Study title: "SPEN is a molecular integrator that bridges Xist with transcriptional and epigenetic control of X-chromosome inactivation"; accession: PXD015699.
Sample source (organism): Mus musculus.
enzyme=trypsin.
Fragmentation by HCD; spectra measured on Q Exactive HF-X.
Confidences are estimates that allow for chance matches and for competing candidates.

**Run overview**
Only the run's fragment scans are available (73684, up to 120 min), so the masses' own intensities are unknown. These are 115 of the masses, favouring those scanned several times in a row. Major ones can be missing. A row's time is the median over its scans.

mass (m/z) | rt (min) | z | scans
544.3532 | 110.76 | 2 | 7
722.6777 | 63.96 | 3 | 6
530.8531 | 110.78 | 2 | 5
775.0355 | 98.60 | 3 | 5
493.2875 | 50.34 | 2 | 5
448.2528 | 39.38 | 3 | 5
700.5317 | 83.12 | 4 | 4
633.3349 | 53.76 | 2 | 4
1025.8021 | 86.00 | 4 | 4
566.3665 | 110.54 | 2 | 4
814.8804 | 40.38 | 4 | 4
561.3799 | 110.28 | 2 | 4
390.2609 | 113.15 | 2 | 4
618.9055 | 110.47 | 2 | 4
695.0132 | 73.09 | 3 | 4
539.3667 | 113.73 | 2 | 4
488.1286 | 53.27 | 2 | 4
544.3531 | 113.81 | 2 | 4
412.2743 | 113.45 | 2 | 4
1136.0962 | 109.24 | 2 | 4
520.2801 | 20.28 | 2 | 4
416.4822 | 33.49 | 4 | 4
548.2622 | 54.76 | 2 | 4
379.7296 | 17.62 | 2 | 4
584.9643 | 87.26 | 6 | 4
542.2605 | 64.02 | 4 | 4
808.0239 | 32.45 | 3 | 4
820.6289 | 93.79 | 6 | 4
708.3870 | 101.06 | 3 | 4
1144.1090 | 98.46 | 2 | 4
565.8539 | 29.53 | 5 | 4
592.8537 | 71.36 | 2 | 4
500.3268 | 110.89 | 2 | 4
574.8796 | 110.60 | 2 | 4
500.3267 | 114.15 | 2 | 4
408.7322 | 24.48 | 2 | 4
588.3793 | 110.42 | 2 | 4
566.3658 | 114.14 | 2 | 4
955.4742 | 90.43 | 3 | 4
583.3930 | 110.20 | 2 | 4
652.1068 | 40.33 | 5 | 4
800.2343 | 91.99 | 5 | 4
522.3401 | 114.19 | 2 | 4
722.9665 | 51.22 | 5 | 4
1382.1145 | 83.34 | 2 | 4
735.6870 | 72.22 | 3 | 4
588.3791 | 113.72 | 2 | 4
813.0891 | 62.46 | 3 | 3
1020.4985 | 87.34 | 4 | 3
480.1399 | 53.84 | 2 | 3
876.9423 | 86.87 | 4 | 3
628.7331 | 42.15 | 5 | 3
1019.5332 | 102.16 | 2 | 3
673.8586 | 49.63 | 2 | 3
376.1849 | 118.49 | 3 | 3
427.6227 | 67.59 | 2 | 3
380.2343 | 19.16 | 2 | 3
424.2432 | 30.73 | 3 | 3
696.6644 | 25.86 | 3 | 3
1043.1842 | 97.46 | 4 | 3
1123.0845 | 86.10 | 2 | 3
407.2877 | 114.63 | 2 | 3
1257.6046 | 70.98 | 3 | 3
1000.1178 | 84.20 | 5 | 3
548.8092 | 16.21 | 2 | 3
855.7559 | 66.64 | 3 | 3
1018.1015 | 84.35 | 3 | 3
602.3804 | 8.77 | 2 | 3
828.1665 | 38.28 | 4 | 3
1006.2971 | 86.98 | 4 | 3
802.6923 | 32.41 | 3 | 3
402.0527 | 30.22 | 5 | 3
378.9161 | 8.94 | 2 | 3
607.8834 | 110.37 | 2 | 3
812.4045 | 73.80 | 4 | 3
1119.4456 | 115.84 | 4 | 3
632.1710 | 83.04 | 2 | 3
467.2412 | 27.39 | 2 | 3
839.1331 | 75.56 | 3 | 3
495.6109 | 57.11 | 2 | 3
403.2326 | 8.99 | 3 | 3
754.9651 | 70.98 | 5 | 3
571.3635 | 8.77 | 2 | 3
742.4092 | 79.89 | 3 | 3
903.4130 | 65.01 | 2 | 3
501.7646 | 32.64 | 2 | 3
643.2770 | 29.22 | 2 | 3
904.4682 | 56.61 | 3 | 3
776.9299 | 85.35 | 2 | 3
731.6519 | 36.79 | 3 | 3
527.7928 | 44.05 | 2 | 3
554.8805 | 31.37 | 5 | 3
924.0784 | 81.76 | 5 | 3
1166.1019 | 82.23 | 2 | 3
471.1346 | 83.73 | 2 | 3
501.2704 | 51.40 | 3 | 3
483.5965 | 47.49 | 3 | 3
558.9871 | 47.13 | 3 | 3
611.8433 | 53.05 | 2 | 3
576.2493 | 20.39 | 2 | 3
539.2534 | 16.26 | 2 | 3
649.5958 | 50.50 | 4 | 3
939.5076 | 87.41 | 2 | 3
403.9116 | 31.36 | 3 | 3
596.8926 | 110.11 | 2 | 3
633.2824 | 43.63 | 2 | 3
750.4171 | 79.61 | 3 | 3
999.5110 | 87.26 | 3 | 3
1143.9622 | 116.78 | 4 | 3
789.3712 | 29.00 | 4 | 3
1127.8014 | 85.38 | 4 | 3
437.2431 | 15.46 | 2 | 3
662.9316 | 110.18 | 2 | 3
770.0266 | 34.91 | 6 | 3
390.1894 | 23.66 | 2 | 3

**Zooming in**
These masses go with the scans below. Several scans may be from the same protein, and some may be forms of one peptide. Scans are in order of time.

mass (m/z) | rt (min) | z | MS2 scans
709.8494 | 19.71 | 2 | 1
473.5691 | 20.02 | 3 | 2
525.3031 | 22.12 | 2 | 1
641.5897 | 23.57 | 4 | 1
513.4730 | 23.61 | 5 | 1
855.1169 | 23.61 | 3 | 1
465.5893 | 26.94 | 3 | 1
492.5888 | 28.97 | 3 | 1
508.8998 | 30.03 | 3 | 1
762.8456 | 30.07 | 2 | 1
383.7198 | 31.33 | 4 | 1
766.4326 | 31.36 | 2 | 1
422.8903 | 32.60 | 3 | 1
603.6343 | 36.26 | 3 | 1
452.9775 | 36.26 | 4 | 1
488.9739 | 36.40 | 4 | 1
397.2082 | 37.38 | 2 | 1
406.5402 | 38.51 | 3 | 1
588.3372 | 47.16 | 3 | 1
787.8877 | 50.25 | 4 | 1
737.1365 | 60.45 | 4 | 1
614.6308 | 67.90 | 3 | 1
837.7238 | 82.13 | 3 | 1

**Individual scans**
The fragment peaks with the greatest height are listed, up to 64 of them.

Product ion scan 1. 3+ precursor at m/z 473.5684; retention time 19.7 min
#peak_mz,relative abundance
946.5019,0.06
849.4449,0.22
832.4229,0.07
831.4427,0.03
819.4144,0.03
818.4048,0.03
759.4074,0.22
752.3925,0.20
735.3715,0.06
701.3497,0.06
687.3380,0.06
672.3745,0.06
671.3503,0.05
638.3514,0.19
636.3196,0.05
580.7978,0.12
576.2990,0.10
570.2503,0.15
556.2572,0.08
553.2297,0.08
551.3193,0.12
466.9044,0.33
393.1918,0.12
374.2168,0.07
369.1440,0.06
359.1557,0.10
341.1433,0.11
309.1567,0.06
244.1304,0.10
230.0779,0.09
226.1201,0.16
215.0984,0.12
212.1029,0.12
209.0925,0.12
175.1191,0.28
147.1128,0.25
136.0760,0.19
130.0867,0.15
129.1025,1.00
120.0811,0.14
Peptide: DKDNPPNSFKEK (0.99)
From: Ankyrin repeat domain-containing protein 11 (Ankrd11, E9Q4F7)
Annotated peaks: 129.1025 (y1-H2O); 147.1128 (y1); 849.4449 (y7); 752.3925 (y6); 638.3514 (y5); 226.1201 (b2-H2O); 570.2503 (b5); 130.0867 (y1-NH3); 120.0811 (immonium F); 551.3193 (y4); 341.1433 (b3-H2O); 244.1304 (b2); 359.1557 (b3); 553.2297 (b5-NH3); 832.4229 (y7-NH3); 735.3715 (y6-NH3); 946.5019 (y8); 309.1567 (int NPP); 671.3503 (int PPNSFK); 831.4427 (y7-H2O)

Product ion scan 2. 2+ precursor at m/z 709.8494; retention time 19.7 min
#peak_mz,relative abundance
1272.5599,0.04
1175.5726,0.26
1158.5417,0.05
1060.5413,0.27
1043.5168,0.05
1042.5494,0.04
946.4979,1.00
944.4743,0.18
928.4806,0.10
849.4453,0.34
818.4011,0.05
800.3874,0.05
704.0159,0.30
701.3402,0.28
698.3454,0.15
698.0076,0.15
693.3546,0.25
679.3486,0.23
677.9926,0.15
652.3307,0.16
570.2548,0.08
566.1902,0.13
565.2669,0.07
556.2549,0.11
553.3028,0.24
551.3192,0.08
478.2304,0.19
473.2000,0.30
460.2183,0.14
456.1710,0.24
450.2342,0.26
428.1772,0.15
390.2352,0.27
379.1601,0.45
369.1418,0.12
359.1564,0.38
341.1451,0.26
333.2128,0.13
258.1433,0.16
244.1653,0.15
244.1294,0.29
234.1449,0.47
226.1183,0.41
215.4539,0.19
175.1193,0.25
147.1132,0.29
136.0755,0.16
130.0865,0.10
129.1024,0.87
Same neutral mass as scan 1, in a different charge state and at about the same time. The peaks in common include scan 1's b2, b3, b5, y1, y4, y7 and y8.
Peptide: DKDNPPNSFKEK (0.99)
From: Ankyrin repeat domain-containing protein 11 (Ankrd11, E9Q4F7)
Annotated peaks: 946.4979 (y8); 129.1024 (y1-H2O); 226.1183 (b2-H2O); 359.1564 (b3); 849.4453 (y7); 473.2000 (b4); 147.1132 (y1); 244.1294 (b2); 701.3402 (p-NH3 2+); 1060.5413 (y9); 1175.5726 (y10); 341.1451 (b3-H2O); 456.1710 (b4-NH3); 652.3307 (y11 2+); 258.1433 (y2-H2O); 130.0865 (y1-NH3); 928.4806 (y8-H2O); 570.2548 (b5); 551.3192 (y4); 1158.5417 (y10-NH3); 1043.5168 (y9-NH3)

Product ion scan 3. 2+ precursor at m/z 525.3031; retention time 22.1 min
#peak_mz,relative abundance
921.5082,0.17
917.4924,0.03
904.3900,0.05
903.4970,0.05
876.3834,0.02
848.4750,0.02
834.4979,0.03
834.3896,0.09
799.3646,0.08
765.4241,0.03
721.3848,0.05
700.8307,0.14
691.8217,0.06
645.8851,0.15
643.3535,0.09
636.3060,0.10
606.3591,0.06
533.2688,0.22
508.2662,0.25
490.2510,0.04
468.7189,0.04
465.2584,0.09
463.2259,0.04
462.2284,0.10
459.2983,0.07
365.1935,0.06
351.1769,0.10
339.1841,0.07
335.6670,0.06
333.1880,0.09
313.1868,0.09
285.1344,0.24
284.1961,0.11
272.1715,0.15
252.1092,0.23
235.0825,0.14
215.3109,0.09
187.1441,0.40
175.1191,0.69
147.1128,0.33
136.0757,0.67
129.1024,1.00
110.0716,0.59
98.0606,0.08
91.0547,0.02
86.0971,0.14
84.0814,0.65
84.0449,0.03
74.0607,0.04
Peptide: KSLDFPSKK (0.90)
From: Ankyrin repeat domain-containing protein 11 (Ankrd11, E9Q4F7)
Annotated peaks: 129.1024 (y1-H2O); 84.0814 (immonium K-NH3); 147.1128 (y1); 921.5082 (y8); 86.0971 (immonium L/I); 459.2983 (y4); 606.3591 (y5); 903.4970 (b8); 721.3848 (y6)

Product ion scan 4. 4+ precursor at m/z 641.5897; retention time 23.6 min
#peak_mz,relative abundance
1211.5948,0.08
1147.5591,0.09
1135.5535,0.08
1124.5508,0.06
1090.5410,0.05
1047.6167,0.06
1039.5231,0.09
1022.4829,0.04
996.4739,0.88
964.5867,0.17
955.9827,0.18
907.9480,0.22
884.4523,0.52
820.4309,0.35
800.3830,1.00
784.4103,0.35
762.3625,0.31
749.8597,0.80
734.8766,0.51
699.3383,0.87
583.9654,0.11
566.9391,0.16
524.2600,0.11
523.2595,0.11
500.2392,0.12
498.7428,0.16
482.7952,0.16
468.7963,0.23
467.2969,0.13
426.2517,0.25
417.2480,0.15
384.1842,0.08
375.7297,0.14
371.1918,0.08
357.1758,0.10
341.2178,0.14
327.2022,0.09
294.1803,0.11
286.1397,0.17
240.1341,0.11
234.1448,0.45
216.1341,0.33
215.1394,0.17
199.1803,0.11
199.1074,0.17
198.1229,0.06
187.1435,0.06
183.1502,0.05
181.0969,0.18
Peptide: KVKEPAPTLTTGESKPHSGPGTESK (0.90)
From: Ankyrin repeat domain-containing protein 11 (Ankrd11, E9Q4F7)
Annotated peaks: 800.3830 (y16 2+); 996.4739 (y10); 699.3383 (y14 2+); 749.8597 (y15 2+); 234.1448 (y2); 216.1341 (y2-H2O); 762.3625 (y8); 426.2517 (b8 2+); 181.0969 (int PT-H2O); 955.9827 (y19 2+); 964.5867 (b9); 199.1074 (int PT); 215.1394 (int TL); 498.7428 (y10 2+); 482.7952 (b9 2+); 417.2480 (b8-H2O 2+); 375.7297 (b7 2+); 467.2969 (b4-H2O); 500.2392 (y15 3+); 327.2022 (b6 2+); 1211.5948 (y12); 187.1435 (int TL-CO); 1047.6167 (b10-H2O)

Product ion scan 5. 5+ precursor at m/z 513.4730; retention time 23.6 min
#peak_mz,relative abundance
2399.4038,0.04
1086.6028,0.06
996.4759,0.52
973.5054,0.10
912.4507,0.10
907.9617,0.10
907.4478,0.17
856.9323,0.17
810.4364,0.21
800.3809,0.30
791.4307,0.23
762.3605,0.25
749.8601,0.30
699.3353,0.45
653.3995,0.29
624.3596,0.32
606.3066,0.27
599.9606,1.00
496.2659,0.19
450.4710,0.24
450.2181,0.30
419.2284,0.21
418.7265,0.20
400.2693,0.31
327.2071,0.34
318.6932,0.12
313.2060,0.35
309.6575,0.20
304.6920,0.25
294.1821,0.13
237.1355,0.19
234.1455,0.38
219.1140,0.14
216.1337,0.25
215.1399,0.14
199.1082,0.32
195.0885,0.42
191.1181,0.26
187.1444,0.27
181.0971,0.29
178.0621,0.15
The same neutral mass as scan 4, at another charge and at about the same time. Shared peaks include scan 4's b6 2+, y2, y8, y10, y14 2+, y15 2+ and y16 2+.
Peptide: KVKEPAPTLTTGESKPHSGPGTESK (0.99)
From: Ankyrin repeat domain-containing protein 11 (Ankrd11, E9Q4F7)
Annotated peaks: 996.4759 (y10); 699.3353 (y14 2+); 234.1455 (y2); 327.2071 (b6 2+); 199.1082 (int PT); 450.2181 (y9 2+); 800.3809 (y16 2+); 749.8601 (y15 2+); 181.0971 (int PT-H2O); 653.3995 (b6); 187.1444 (int TL-CO); 606.3066 (y12 2+); 216.1337 (y2-H2O); 762.3605 (y8); 309.6575 (y6 2+); 856.9323 (y17 2+); 907.4478 (y18 2+); 215.1399 (int TL); 318.6932 (b6-NH3 2+); 973.5054 (b19 2+)

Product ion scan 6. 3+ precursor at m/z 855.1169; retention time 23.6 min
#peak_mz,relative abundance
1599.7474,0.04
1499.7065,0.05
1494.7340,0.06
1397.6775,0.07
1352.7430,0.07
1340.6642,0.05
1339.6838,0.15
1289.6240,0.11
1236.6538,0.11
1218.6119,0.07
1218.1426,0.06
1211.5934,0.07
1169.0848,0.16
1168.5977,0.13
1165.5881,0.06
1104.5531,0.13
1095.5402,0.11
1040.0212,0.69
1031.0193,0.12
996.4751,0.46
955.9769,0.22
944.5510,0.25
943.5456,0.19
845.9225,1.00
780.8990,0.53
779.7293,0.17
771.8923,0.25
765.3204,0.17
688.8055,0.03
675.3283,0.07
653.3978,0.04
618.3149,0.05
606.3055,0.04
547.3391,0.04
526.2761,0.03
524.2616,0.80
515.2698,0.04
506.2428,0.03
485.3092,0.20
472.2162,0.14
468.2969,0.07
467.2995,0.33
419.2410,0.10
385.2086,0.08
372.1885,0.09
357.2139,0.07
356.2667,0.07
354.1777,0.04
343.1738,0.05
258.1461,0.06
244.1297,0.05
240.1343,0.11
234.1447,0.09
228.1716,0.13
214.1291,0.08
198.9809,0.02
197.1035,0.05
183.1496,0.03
The same neutral mass as scan 5, at another charge and at about the same time. Shared peaks include scan 5's b6, y2, y10 and y12 2+.
Peptide: KVKEPAPTLTTGESKPHSGPGTESK (0.99)
From: Ankyrin repeat domain-containing protein 11 (Ankrd11, E9Q4F7)
Annotated peaks: 1040.0212 (y21 2+); 996.4751 (y10); 467.2995 (b4-H2O); 955.9769 (y19 2+); 485.3092 (b4); 228.1716 (b2); 1168.5977 (y23 2+); 1104.5531 (y22 2+); 1031.0193 (y21-H2O 2+); 1095.5402 (y22-H2O 2+); 234.1447 (y2); 1352.7430 (b13); 1211.5934 (y12); 356.2667 (b3); 675.3283 (y7); 357.2139 (int VKE); 1397.6775 (y14); 1165.5881 (b23 2+); 1218.1426 (y24 2+); 1340.6642 (y13); 618.3149 (y6); 606.3055 (y12 2+); 1599.7474 (y16); 653.3978 (b6)

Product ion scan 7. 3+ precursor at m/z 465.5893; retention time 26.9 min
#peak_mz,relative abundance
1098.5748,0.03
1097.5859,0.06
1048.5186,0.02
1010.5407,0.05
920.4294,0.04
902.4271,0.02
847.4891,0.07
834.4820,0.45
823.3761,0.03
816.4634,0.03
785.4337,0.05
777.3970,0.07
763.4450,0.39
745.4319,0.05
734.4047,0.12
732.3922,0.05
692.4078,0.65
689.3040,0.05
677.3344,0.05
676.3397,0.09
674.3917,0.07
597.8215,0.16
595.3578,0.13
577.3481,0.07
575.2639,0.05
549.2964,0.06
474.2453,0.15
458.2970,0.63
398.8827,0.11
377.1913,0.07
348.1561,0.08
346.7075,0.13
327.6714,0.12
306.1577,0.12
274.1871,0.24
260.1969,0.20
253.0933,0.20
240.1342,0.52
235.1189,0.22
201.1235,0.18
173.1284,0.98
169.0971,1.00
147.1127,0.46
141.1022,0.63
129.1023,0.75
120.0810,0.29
Peptide: SIPSYLSEKDKK (0.99)
From: Ankyrin repeat domain-containing protein 11 (Ankrd11, E9Q4F7)
Annotated peaks: 173.1284 (a2); 129.1023 (y1-H2O); 147.1127 (y1); 201.1235 (b2); 597.8215 (y10 2+); 734.4047 (y6); 398.8827 (y10 3+); 348.1561 (int PSY); 847.4891 (y7); 549.2964 (y9 2+); 1097.5859 (y9)

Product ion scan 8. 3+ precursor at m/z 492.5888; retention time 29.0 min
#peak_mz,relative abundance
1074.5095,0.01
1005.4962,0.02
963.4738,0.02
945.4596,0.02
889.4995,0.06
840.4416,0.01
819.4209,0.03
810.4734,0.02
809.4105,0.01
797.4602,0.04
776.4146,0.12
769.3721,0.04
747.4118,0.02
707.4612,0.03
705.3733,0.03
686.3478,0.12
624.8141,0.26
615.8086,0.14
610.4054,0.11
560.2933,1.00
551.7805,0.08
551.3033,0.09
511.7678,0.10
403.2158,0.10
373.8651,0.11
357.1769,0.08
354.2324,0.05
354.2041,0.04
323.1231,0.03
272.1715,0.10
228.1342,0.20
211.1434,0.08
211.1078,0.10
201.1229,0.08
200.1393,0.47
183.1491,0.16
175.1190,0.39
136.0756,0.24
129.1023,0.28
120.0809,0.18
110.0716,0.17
Peptide: NLEPWERPHAAR (0.99)
From: Ankyrin repeat domain-containing protein 11 (Ankrd11, E9Q4F7)
Annotated peaks: 560.2933 (y9 2+); 200.1393 (a2); 175.1190 (y1); 624.8141 (y10 2+); 228.1342 (b2); 110.0716 (immonium H); 615.8086 (b10 2+); 373.8651 (y9 3+); 511.7678 (y8 2+); 211.1078 (b2-NH3); 551.3033 (y5); 357.1769 (b3); 551.7805 (y9-NH3 2+); 354.2041 (y6 2+); 819.4209 (y7-NH3)

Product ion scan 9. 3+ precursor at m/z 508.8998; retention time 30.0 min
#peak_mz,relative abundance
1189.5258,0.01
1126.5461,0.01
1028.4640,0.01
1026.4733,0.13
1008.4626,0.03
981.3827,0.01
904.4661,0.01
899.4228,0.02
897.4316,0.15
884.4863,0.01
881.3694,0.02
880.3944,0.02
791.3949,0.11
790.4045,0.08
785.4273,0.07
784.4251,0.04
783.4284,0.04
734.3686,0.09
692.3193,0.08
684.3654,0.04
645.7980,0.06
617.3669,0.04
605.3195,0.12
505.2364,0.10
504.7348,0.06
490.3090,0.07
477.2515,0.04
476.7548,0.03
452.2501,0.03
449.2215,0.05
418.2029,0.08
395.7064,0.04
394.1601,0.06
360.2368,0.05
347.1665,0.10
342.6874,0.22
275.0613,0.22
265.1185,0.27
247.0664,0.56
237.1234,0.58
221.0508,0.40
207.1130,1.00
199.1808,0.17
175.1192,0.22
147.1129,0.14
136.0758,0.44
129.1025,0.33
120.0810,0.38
Peptide: SFTYEYEDSKQK (0.99)
From: Ankyrin repeat domain-containing protein 11 (Ankrd11, E9Q4F7)
Annotated peaks: 207.1130 (a2); 237.1234 (int TY-CO); 136.0758 (immonium Y); 120.0810 (immonium F); 129.1025 (y1-H2O); 265.1185 (int TY); 897.4316 (y7); 147.1129 (y1); 1026.4733 (y8); 605.3195 (y5); 734.3686 (y6); 504.7348 (y8-H2O 2+); 394.1601 (int TYE); 645.7980 (y10 2+); 449.2215 (y7 2+); 1008.4626 (y8-H2O); 880.3944 (y7-NH3); 1189.5258 (y9)

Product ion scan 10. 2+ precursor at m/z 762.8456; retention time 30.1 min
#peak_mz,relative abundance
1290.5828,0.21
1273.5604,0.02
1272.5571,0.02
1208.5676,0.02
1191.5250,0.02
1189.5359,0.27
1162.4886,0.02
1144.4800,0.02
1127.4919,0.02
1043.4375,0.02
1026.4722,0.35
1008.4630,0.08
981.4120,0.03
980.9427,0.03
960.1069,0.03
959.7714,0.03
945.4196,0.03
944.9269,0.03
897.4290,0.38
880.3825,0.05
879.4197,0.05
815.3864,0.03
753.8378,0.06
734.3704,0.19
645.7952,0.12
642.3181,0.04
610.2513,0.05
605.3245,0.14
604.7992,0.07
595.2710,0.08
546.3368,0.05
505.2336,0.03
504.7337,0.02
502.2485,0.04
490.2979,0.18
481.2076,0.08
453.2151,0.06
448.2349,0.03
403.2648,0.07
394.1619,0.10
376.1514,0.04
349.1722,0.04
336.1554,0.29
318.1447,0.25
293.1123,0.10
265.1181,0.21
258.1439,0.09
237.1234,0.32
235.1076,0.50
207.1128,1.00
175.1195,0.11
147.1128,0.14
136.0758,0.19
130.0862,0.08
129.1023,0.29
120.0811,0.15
Same neutral mass as scan 9, in a different charge state and at about the same time. Recurring here: that scan's y1, y5, y6, y7, y8, y9 and y10 2+.
Peptide: SFTYEYEDSKQK (0.99)
From: Ankyrin repeat domain-containing protein 11 (Ankrd11, E9Q4F7)
Annotated peaks: 207.1128 (a2); 235.1076 (b2); 897.4290 (y7); 1026.4722 (y8); 237.1234 (int TY-CO); 129.1023 (y1-H2O); 336.1554 (b3); 1189.5359 (y9); 318.1447 (b3-H2O); 1290.5828 (y10); 265.1181 (int TY); 734.3704 (y6); 136.0758 (immonium Y); 490.2979 (y4); 120.0811 (immonium F); 147.1128 (y1); 605.3245 (y5); 645.7952 (y10 2+); 293.1123 (int YE); 394.1619 (int TYE); 258.1439 (y2-NH3); 595.2710 (y9 2+); 1008.4630 (y8-H2O); 130.0862 (y1-NH3); 481.2076 (b4-H2O); 403.2648 (y3); 753.8378 (p-H2O 2+); 879.4197 (y7-H2O); 610.2513 (b5-H2O); 376.1514 (int TYE-H2O); 505.2336 (y8-H2O 2+ isotope); 504.7337 (y8-H2O 2+); 1273.5604 (y10-NH3)

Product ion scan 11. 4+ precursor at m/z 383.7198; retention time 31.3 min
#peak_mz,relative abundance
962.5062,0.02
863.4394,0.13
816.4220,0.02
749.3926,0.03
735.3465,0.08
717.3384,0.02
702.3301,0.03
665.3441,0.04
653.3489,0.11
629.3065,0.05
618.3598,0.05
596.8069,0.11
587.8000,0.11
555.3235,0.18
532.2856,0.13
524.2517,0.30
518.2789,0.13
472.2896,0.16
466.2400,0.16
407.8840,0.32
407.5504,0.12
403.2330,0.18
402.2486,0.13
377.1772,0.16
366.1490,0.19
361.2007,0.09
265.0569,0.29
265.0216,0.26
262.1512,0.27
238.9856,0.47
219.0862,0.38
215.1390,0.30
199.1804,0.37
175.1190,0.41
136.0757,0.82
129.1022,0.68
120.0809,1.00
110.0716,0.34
Peptide: LILETVKEDSKEK (0.90)
From: Ankyrin repeat domain-containing protein 11 (Ankrd11, E9Q4F7)
Annotated peaks: 129.1022 (y1-H2O); 199.1804 (a2); 863.4394 (y7); 532.2856 (y9 2+); 596.8069 (y10 2+); 653.3489 (y11 2+); 587.8000 (y10-H2O 2+); 735.3465 (y6); 962.5062 (y8); 717.3384 (y6-H2O)

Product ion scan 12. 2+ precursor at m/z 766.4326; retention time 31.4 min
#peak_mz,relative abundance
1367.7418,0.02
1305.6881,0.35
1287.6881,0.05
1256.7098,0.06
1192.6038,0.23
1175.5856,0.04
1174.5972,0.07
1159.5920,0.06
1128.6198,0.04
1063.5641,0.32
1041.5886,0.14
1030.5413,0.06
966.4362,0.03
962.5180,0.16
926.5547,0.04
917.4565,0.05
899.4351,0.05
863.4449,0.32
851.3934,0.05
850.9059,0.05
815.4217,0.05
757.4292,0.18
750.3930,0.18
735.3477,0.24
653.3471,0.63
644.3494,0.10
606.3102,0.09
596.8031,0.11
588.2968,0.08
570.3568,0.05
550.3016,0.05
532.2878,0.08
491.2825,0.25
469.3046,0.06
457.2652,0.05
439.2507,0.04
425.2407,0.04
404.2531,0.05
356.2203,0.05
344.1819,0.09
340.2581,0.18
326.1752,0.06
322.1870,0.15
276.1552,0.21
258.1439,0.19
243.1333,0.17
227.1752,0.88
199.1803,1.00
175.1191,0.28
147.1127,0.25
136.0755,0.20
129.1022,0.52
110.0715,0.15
Same neutral mass as scan 11, in a different charge state and at about the same time. The peaks in common include scan 11's y6, y7, y8, y9 2+, y10 2+ and y11 2+.
Peptide: LILETVKEDSKEK (0.99)
From: Ankyrin repeat domain-containing protein 11 (Ankrd11, E9Q4F7)
Annotated peaks: 199.1803 (a2); 227.1752 (b2); 653.3471 (y11 2+); 129.1022 (y1-H2O); 1305.6881 (y11); 1063.5641 (y9); 863.4449 (y7); 491.2825 (y4); 147.1127 (y1); 735.3477 (y6); 1192.6038 (y10); 276.1552 (y2); 258.1439 (y2-H2O); 340.2581 (b3); 757.4292 (p-H2O 2+); 243.1333 (int LE); 962.5180 (y8); 1041.5886 (b9); 596.8031 (y10 2+); 644.3494 (y11-H2O 2+); 344.1819 (int LET); 606.3102 (y5); 588.2968 (y5-H2O); 532.2878 (y9 2+); 1174.5972 (y10-H2O); 469.3046 (b4); 1256.7098 (b11); 570.3568 (b5); 356.2203 (int ILE); 457.2652 (int ILET); 1287.6881 (y11-H2O); 404.2531 (y3); 1128.6198 (b10); 926.5547 (b8); 1175.5856 (y10-NH3); 1367.7418 (b12-H2O)

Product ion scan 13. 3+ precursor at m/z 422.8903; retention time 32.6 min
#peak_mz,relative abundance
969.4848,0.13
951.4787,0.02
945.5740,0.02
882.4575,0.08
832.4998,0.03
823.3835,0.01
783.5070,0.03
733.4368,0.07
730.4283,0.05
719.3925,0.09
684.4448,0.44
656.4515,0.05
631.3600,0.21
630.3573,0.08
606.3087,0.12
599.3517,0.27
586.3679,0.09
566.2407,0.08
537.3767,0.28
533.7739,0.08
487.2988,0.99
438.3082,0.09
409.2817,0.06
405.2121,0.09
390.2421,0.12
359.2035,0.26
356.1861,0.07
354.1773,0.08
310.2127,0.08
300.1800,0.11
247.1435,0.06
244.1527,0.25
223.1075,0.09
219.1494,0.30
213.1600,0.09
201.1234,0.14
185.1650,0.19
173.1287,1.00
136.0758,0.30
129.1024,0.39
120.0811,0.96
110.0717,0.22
Against scan 7, this peptide measures about 128.10 Da lighter. Recurring here: that scan's b2. Moved by the same mass, divided by the ion's charge: scan 7's y6 to 606.3087 (y5 here), y7 to 719.3925 (y6 here), y9 to 969.4848 (y8 here), y10 2+ to 533.7739 (y9 2+ here), y10 3+ to 356.1861 (y9 3+ here).
Peptide: SIPSYLSEKDK (0.99)
From: Ankyrin repeat domain-containing protein 11 (Ankrd11, E9Q4F7)
Annotated peaks: 173.1287 (a2); 129.1024 (y1-H2O); 136.0758 (immonium Y); 201.1234 (b2); 969.4848 (y8); 606.3087 (y5); 719.3925 (y6); 533.7739 (y9 2+); 882.4575 (y7); 356.1861 (y9 3+); 951.4787 (y8-H2O)

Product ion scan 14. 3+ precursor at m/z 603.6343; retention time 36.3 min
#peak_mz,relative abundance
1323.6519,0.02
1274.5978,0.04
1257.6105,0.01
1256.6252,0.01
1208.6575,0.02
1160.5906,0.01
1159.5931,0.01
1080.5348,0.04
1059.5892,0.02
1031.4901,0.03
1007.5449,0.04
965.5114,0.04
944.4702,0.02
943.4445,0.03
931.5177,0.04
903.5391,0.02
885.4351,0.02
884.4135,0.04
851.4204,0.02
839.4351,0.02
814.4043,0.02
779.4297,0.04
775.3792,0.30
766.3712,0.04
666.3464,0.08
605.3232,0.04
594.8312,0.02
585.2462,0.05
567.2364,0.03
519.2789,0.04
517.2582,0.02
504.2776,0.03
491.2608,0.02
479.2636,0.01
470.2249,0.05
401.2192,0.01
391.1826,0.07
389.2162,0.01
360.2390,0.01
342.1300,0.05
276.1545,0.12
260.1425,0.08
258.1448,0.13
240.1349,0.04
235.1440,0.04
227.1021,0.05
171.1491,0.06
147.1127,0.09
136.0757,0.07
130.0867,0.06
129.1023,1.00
Peptide: MKPEDKDWLFKDEK (0.99)
From: Ankyrin repeat domain-containing protein 11 (Ankrd11, E9Q4F7)
Annotated peaks: 129.1023 (y1-H2O); 775.3792 (y12 2+); 258.1448 (y2-H2O); 276.1545 (y2); 147.1127 (y1); 260.1425 (b2); 666.3464 (y5); 391.1826 (y3); 130.0867 (y1-NH3); 342.1300 (int PED); 470.2249 (int KPED); 519.2789 (y4); 779.4297 (y6); 766.3712 (y12-H2O 2+); 1080.5348 (y8); 965.5114 (y7); 504.2776 (int LFKD); 517.2582 (y12 3+); 1323.6519 (y10); 839.4351 (y13 2+)

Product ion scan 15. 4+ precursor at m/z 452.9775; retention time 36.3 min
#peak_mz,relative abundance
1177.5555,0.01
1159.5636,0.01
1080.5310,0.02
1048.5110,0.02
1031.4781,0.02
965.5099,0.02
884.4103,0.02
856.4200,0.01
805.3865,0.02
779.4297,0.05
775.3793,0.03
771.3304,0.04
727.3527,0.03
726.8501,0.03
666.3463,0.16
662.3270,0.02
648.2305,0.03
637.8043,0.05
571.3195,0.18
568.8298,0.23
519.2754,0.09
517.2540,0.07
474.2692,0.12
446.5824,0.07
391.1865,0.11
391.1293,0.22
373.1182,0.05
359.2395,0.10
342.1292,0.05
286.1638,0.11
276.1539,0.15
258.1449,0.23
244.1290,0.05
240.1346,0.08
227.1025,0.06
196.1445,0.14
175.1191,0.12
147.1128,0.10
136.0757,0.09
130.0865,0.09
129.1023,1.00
Same neutral mass as scan 14, at another charge and at about the same time. Shared peaks include that scan's y3, y4, y5, y6, y7, y8, y12 2+ and y12 3+.
Peptide: MKPEDKDWLFKDEK (0.99)
From: Ankyrin repeat domain-containing protein 11 (Ankrd11, E9Q4F7)
Annotated peaks: 129.1023 (y1-H2O); 258.1449 (y2-H2O); 666.3463 (y5); 276.1539 (y2); 391.1865 (y3); 147.1128 (y1); 519.2754 (y4); 130.0865 (y1-NH3); 517.2540 (y12 3+); 779.4297 (y6); 342.1292 (int PED); 771.3304 (int PEDKDW); 775.3793 (y12 2+); 727.3527 (y11 2+ isotope); 726.8501 (y11 2+); 662.3270 (y10 2+); 965.5099 (y7); 1080.5310 (y8)

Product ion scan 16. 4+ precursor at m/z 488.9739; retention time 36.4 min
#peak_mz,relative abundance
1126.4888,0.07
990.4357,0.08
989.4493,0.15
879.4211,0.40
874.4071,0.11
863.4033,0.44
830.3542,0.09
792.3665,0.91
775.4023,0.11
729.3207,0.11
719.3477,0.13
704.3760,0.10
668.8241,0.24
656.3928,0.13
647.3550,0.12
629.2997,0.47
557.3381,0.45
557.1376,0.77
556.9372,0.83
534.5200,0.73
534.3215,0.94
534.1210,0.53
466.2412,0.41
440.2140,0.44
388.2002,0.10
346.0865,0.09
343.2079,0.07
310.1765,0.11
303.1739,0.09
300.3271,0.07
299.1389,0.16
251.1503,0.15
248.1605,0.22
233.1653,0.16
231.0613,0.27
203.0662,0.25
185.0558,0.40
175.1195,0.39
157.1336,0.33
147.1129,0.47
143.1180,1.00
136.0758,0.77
Peptide: GLDDDTPLHDAANNGHYK (0.90)
From: Ankyrin repeat domain-containing protein 11 (Ankrd11, E9Q4F7)
Annotated peaks: 143.1180 (a2); 136.0758 (immonium Y); 147.1129 (y1); 668.8241 (y12 2+); 989.4493 (y9); 719.3477 (y13 2+); 310.1765 (y2); 346.0865 (int DDD)

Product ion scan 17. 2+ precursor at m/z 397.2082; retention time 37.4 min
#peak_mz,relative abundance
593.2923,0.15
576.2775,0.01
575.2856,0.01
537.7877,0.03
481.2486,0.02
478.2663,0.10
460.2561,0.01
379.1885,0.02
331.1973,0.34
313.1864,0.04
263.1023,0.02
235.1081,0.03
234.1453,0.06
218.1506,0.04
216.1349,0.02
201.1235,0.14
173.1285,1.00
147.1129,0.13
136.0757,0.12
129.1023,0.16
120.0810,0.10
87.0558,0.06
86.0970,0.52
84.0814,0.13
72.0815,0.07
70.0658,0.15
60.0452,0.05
Peptide: SLDFPSK (0.99)
From: Ankyrin repeat domain-containing protein 11 (Ankrd11, E9Q4F7)
Annotated peaks: 173.1285 (a2); 86.0970 (immonium L/I); 331.1973 (y3); 129.1023 (y1-H2O); 593.2923 (y5); 70.0658 (immonium P); 201.1235 (b2); 84.0814 (immonium K-NH3); 147.1129 (y1); 478.2663 (y4); 120.0810 (immonium F); 234.1453 (y2); 60.0452 (a1); 313.1864 (y3-H2O); 235.1081 (int DF-CO); 216.1349 (y2-H2O); 263.1023 (int DF); 460.2561 (y4-H2O); 575.2856 (y5-H2O)

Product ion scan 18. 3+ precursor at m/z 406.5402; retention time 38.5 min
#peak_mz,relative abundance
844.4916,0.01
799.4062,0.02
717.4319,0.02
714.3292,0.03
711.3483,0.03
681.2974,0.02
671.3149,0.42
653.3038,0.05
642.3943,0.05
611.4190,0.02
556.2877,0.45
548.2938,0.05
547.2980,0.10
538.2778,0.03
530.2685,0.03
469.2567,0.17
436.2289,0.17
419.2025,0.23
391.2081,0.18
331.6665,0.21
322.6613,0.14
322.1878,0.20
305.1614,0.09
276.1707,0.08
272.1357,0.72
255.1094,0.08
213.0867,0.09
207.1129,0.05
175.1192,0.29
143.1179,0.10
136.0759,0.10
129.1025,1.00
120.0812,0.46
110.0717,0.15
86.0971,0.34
Peptide: RDFKDSFFR (0.99)
From: Ankyrin repeat domain-containing protein 11 (Ankrd11, E9Q4F7)
Annotated peaks: 272.1357 (b2); 120.0812 (immonium F); 556.2877 (y4); 671.3149 (y5); 175.1192 (y1); 419.2025 (b3); 331.6665 (b5 2+); 322.1878 (y2); 391.2081 (a3); 469.2567 (y3); 322.6613 (b5-H2O 2+); 547.2980 (b4); 305.1614 (y2-NH3); 276.1707 (int FK); 255.1094 (b2-NH3); 653.3038 (y5-H2O); 538.2778 (y4-H2O); 530.2685 (b4-NH3); 799.4062 (y6)

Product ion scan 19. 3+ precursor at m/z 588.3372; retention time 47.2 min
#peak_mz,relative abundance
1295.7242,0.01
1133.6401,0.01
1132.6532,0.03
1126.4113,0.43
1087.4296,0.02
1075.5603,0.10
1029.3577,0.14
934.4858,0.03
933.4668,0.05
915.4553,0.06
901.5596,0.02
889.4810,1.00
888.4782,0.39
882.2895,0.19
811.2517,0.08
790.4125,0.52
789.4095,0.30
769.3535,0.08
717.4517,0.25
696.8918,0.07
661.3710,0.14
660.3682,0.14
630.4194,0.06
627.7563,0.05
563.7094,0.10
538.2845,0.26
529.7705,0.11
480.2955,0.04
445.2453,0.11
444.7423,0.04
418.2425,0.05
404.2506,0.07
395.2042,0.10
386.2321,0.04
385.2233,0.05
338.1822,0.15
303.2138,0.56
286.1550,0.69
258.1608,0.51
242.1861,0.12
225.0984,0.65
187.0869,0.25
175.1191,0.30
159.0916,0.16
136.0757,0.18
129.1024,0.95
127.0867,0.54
Peptide: ELKPYGSSAISILKEK (0.90)
From: Ankyrin repeat domain-containing protein 11 (Ankrd11, E9Q4F7)
Annotated peaks: 129.1024 (y1-H2O); 717.4517 (y6); 136.0757 (immonium Y); 696.8918 (y13 2+); 404.2506 (y3); 915.4553 (b9-H2O); 630.4194 (y5); 933.4668 (b9); 1132.6532 (y11); 1295.7242 (y12)

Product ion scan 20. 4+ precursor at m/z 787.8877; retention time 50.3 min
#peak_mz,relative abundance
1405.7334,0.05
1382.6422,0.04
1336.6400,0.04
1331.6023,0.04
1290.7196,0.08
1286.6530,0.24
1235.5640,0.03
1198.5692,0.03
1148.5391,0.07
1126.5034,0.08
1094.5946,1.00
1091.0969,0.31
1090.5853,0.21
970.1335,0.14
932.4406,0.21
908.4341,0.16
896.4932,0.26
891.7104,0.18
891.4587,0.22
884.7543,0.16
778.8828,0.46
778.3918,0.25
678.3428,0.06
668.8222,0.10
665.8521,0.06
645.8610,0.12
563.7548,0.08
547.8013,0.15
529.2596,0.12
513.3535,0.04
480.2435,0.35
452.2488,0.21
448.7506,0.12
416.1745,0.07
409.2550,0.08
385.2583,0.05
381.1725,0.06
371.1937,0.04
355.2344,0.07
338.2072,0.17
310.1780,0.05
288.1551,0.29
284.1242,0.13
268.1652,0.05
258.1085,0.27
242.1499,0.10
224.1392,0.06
Peptide: QLLAAGAEVNTKGLDDDTPLHDAANNGHYK (0.90)
From: Ankyrin repeat domain-containing protein 11 (Ankrd11, E9Q4F7)
Annotated peaks: 338.2072 (b3-NH3); 908.4341 (y26 3+); 884.7543 (y25 3+); 242.1499 (b2); 668.8222 (y12 2+); 563.7548 (y10 2+); 1126.5034 (y10); 355.2344 (b3); 1148.5391 (y21 2+); 224.1392 (b2-H2O); 310.1780 (y2); 1336.6400 (y12)
Likely interfering peptide: APDPVPTPGPASAQLR, 2+, precursor 787.42. Ions: 284.1242 (b3); 480.2435 (b5); 678.3428 (b7); 896.4932 (y9); 1094.5946 (y11); 1290.7196 (y13)

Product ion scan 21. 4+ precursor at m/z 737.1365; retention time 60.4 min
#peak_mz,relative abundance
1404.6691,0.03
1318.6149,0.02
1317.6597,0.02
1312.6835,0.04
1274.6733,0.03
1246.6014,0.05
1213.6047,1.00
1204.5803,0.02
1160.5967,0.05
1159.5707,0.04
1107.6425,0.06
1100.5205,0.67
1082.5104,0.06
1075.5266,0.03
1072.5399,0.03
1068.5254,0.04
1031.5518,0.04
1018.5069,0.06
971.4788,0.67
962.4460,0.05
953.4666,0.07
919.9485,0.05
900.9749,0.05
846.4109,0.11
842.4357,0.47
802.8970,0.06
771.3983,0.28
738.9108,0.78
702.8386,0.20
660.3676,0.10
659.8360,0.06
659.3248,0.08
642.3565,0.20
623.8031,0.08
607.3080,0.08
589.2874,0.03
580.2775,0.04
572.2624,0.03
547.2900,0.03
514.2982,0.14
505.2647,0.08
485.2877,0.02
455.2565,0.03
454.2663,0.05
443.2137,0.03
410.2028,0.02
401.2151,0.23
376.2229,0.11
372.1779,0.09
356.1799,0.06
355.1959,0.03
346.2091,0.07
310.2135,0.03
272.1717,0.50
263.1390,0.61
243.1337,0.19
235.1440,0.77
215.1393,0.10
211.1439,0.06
Peptide: GSPLVLKDPSLFSSLSASSTSSHGSAVAQK (0.99)
From: Ankyrin repeat domain-containing protein 11 (Ankrd11, E9Q4F7)
Annotated peaks: 971.4788 (y10); 702.8386 (y15 2+); 642.3565 (y7-H2O); 846.4109 (y18 2+); 660.3676 (y7); 659.3248 (y14 2+); 623.8031 (y13 2+); 346.2091 (y3); 802.8970 (y17 2+); 1107.6425 (b11); 919.9485 (y19 2+); 1246.6014 (y13); 454.2663 (b5); 1159.5707 (y12); 1068.5254 (y22 2+); 1072.5399 (y11); 355.1959 (b4); 310.2135 (int PLV); 1404.6691 (y15)

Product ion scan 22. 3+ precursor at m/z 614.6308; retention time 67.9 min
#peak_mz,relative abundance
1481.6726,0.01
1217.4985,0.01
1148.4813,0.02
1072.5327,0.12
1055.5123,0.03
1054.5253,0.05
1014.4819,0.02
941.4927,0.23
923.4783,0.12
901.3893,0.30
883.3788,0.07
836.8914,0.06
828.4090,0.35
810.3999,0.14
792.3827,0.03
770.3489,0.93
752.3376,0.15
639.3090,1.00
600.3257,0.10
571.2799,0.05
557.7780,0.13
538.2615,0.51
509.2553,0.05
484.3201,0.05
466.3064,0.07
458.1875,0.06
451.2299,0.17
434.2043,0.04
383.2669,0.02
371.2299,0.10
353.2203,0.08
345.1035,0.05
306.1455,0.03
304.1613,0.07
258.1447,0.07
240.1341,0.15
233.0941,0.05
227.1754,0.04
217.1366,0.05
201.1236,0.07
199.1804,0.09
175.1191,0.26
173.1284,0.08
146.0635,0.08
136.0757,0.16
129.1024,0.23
Peptide: EKLLGDGDLMMTSFER (0.99)
From: Ankyrin repeat domain-containing protein 11 (Ankrd11, E9Q4F7)
Annotated peaks: 639.3090 (y5); 770.3489 (y6); 538.2615 (y4); 828.4090 (b8); 901.3893 (y7); 175.1191 (y1); 941.4927 (b9); 451.2299 (y3); 240.1341 (b2-H2O); 752.3376 (y6-H2O); 810.3999 (b8-H2O); 923.4783 (b9-H2O); 1072.5327 (b10); 371.2299 (b3); 199.1804 (int LL-CO); 353.2203 (b3-H2O); 258.1447 (b2); 466.3064 (b4-H2O); 883.3788 (y7-H2O); 304.1613 (y2); 345.1035 (int GDGD); 233.0941 (int MT); 1054.5253 (b10-H2O); 227.1754 (int LL); 434.2043 (y3-NH3); 1055.5123 (b10-NH3); 1014.4819 (y8)

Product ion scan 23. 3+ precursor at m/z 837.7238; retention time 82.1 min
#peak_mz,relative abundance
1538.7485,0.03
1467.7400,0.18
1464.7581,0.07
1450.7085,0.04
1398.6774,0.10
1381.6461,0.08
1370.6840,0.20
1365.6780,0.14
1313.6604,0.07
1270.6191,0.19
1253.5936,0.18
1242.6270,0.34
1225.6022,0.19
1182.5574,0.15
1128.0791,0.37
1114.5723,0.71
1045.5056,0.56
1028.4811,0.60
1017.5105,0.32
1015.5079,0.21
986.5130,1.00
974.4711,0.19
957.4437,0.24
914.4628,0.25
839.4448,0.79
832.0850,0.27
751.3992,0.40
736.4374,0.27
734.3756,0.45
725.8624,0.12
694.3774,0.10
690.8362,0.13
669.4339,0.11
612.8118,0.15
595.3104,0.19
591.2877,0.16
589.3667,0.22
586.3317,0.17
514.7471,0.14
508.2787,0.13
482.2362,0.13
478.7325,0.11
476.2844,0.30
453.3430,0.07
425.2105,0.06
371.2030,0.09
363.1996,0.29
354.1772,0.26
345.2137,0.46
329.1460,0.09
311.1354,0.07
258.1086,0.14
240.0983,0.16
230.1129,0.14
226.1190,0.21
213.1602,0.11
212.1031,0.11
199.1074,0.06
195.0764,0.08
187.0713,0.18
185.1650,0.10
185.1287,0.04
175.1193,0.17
Peptide: DASQFEKDFLDAETYGVSYPTK (0.90)
From: Ankyrin repeat domain-containing protein 11 (Ankrd11, E9Q4F7)
Annotated peaks: 345.2137 (y3); 734.3756 (y7-NH3); 751.3992 (y7); 914.4628 (y8); 1015.5079 (y9); 595.3104 (y5); 187.0713 (b2); 508.2787 (y4); 694.3774 (y6)

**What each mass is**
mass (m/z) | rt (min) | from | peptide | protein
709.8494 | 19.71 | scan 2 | DKDNPPNSFKEK | Ankrd11
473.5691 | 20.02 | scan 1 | DKDNPPNSFKEK | Ankrd11
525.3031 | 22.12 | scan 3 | KSLDFPSKK | Ankrd11
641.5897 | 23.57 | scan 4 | KVKEPAPTLTTGESKPHSGPGTESK | Ankrd11
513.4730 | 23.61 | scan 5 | KVKEPAPTLTTGESKPHSGPGTESK | Ankrd11
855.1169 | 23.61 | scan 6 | KVKEPAPTLTTGESKPHSGPGTESK | Ankrd11
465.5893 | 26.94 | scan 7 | SIPSYLSEKDKK | Ankrd11
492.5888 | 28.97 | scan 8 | NLEPWERPHAAR | Ankrd11
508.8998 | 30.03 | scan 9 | SFTYEYEDSKQK | Ankrd11
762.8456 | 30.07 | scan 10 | SFTYEYEDSKQK | Ankrd11
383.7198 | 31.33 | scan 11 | LILETVKEDSKEK | Ankrd11
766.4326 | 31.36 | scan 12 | LILETVKEDSKEK | Ankrd11
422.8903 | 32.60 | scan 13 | SIPSYLSEKDK | Ankrd11
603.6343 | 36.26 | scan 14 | MKPEDKDWLFKDEK | Ankrd11
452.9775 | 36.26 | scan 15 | MKPEDKDWLFKDEK | Ankrd11
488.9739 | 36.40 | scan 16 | GLDDDTPLHDAANNGHYK | Ankrd11
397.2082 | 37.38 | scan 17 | SLDFPSK | Ankrd11
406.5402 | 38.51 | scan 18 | RDFKDSFFR | Ankrd11
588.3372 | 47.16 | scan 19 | ELKPYGSSAISILKEK | Ankrd11
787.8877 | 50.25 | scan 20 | QLLAAGAEVNTKGLDDDTPLHDAANNGHYK | Ankrd11
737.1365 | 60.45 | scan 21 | GSPLVLKDPSLFSSLSASSTSSHGSAVAQK | Ankrd11
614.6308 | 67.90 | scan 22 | EKLLGDGDLMMTSFER | Ankrd11
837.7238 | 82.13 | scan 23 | DASQFEKDFLDAETYGVSYPTK | Ankrd11

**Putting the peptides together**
- Scans 1, 2, 3, 4, 5, 6, 7, 8, 9, 10, 11, 12, 13, 14, 15, 16, 17, 18, 19, 20, 21, 22 and 23: 17 peptides of Ankyrin repeat domain-containing protein 11 (Ankrd11, E9Q4F7). These scans cover residues 219-248, 504-533, 660-671, 707-720, 879-891, 901-909, 932-943, 989-1000, 1386-1407, 1442-1457, 1496-1507, 1560-1575, 1622-1630 and 1637-1661 of its 2643 residues.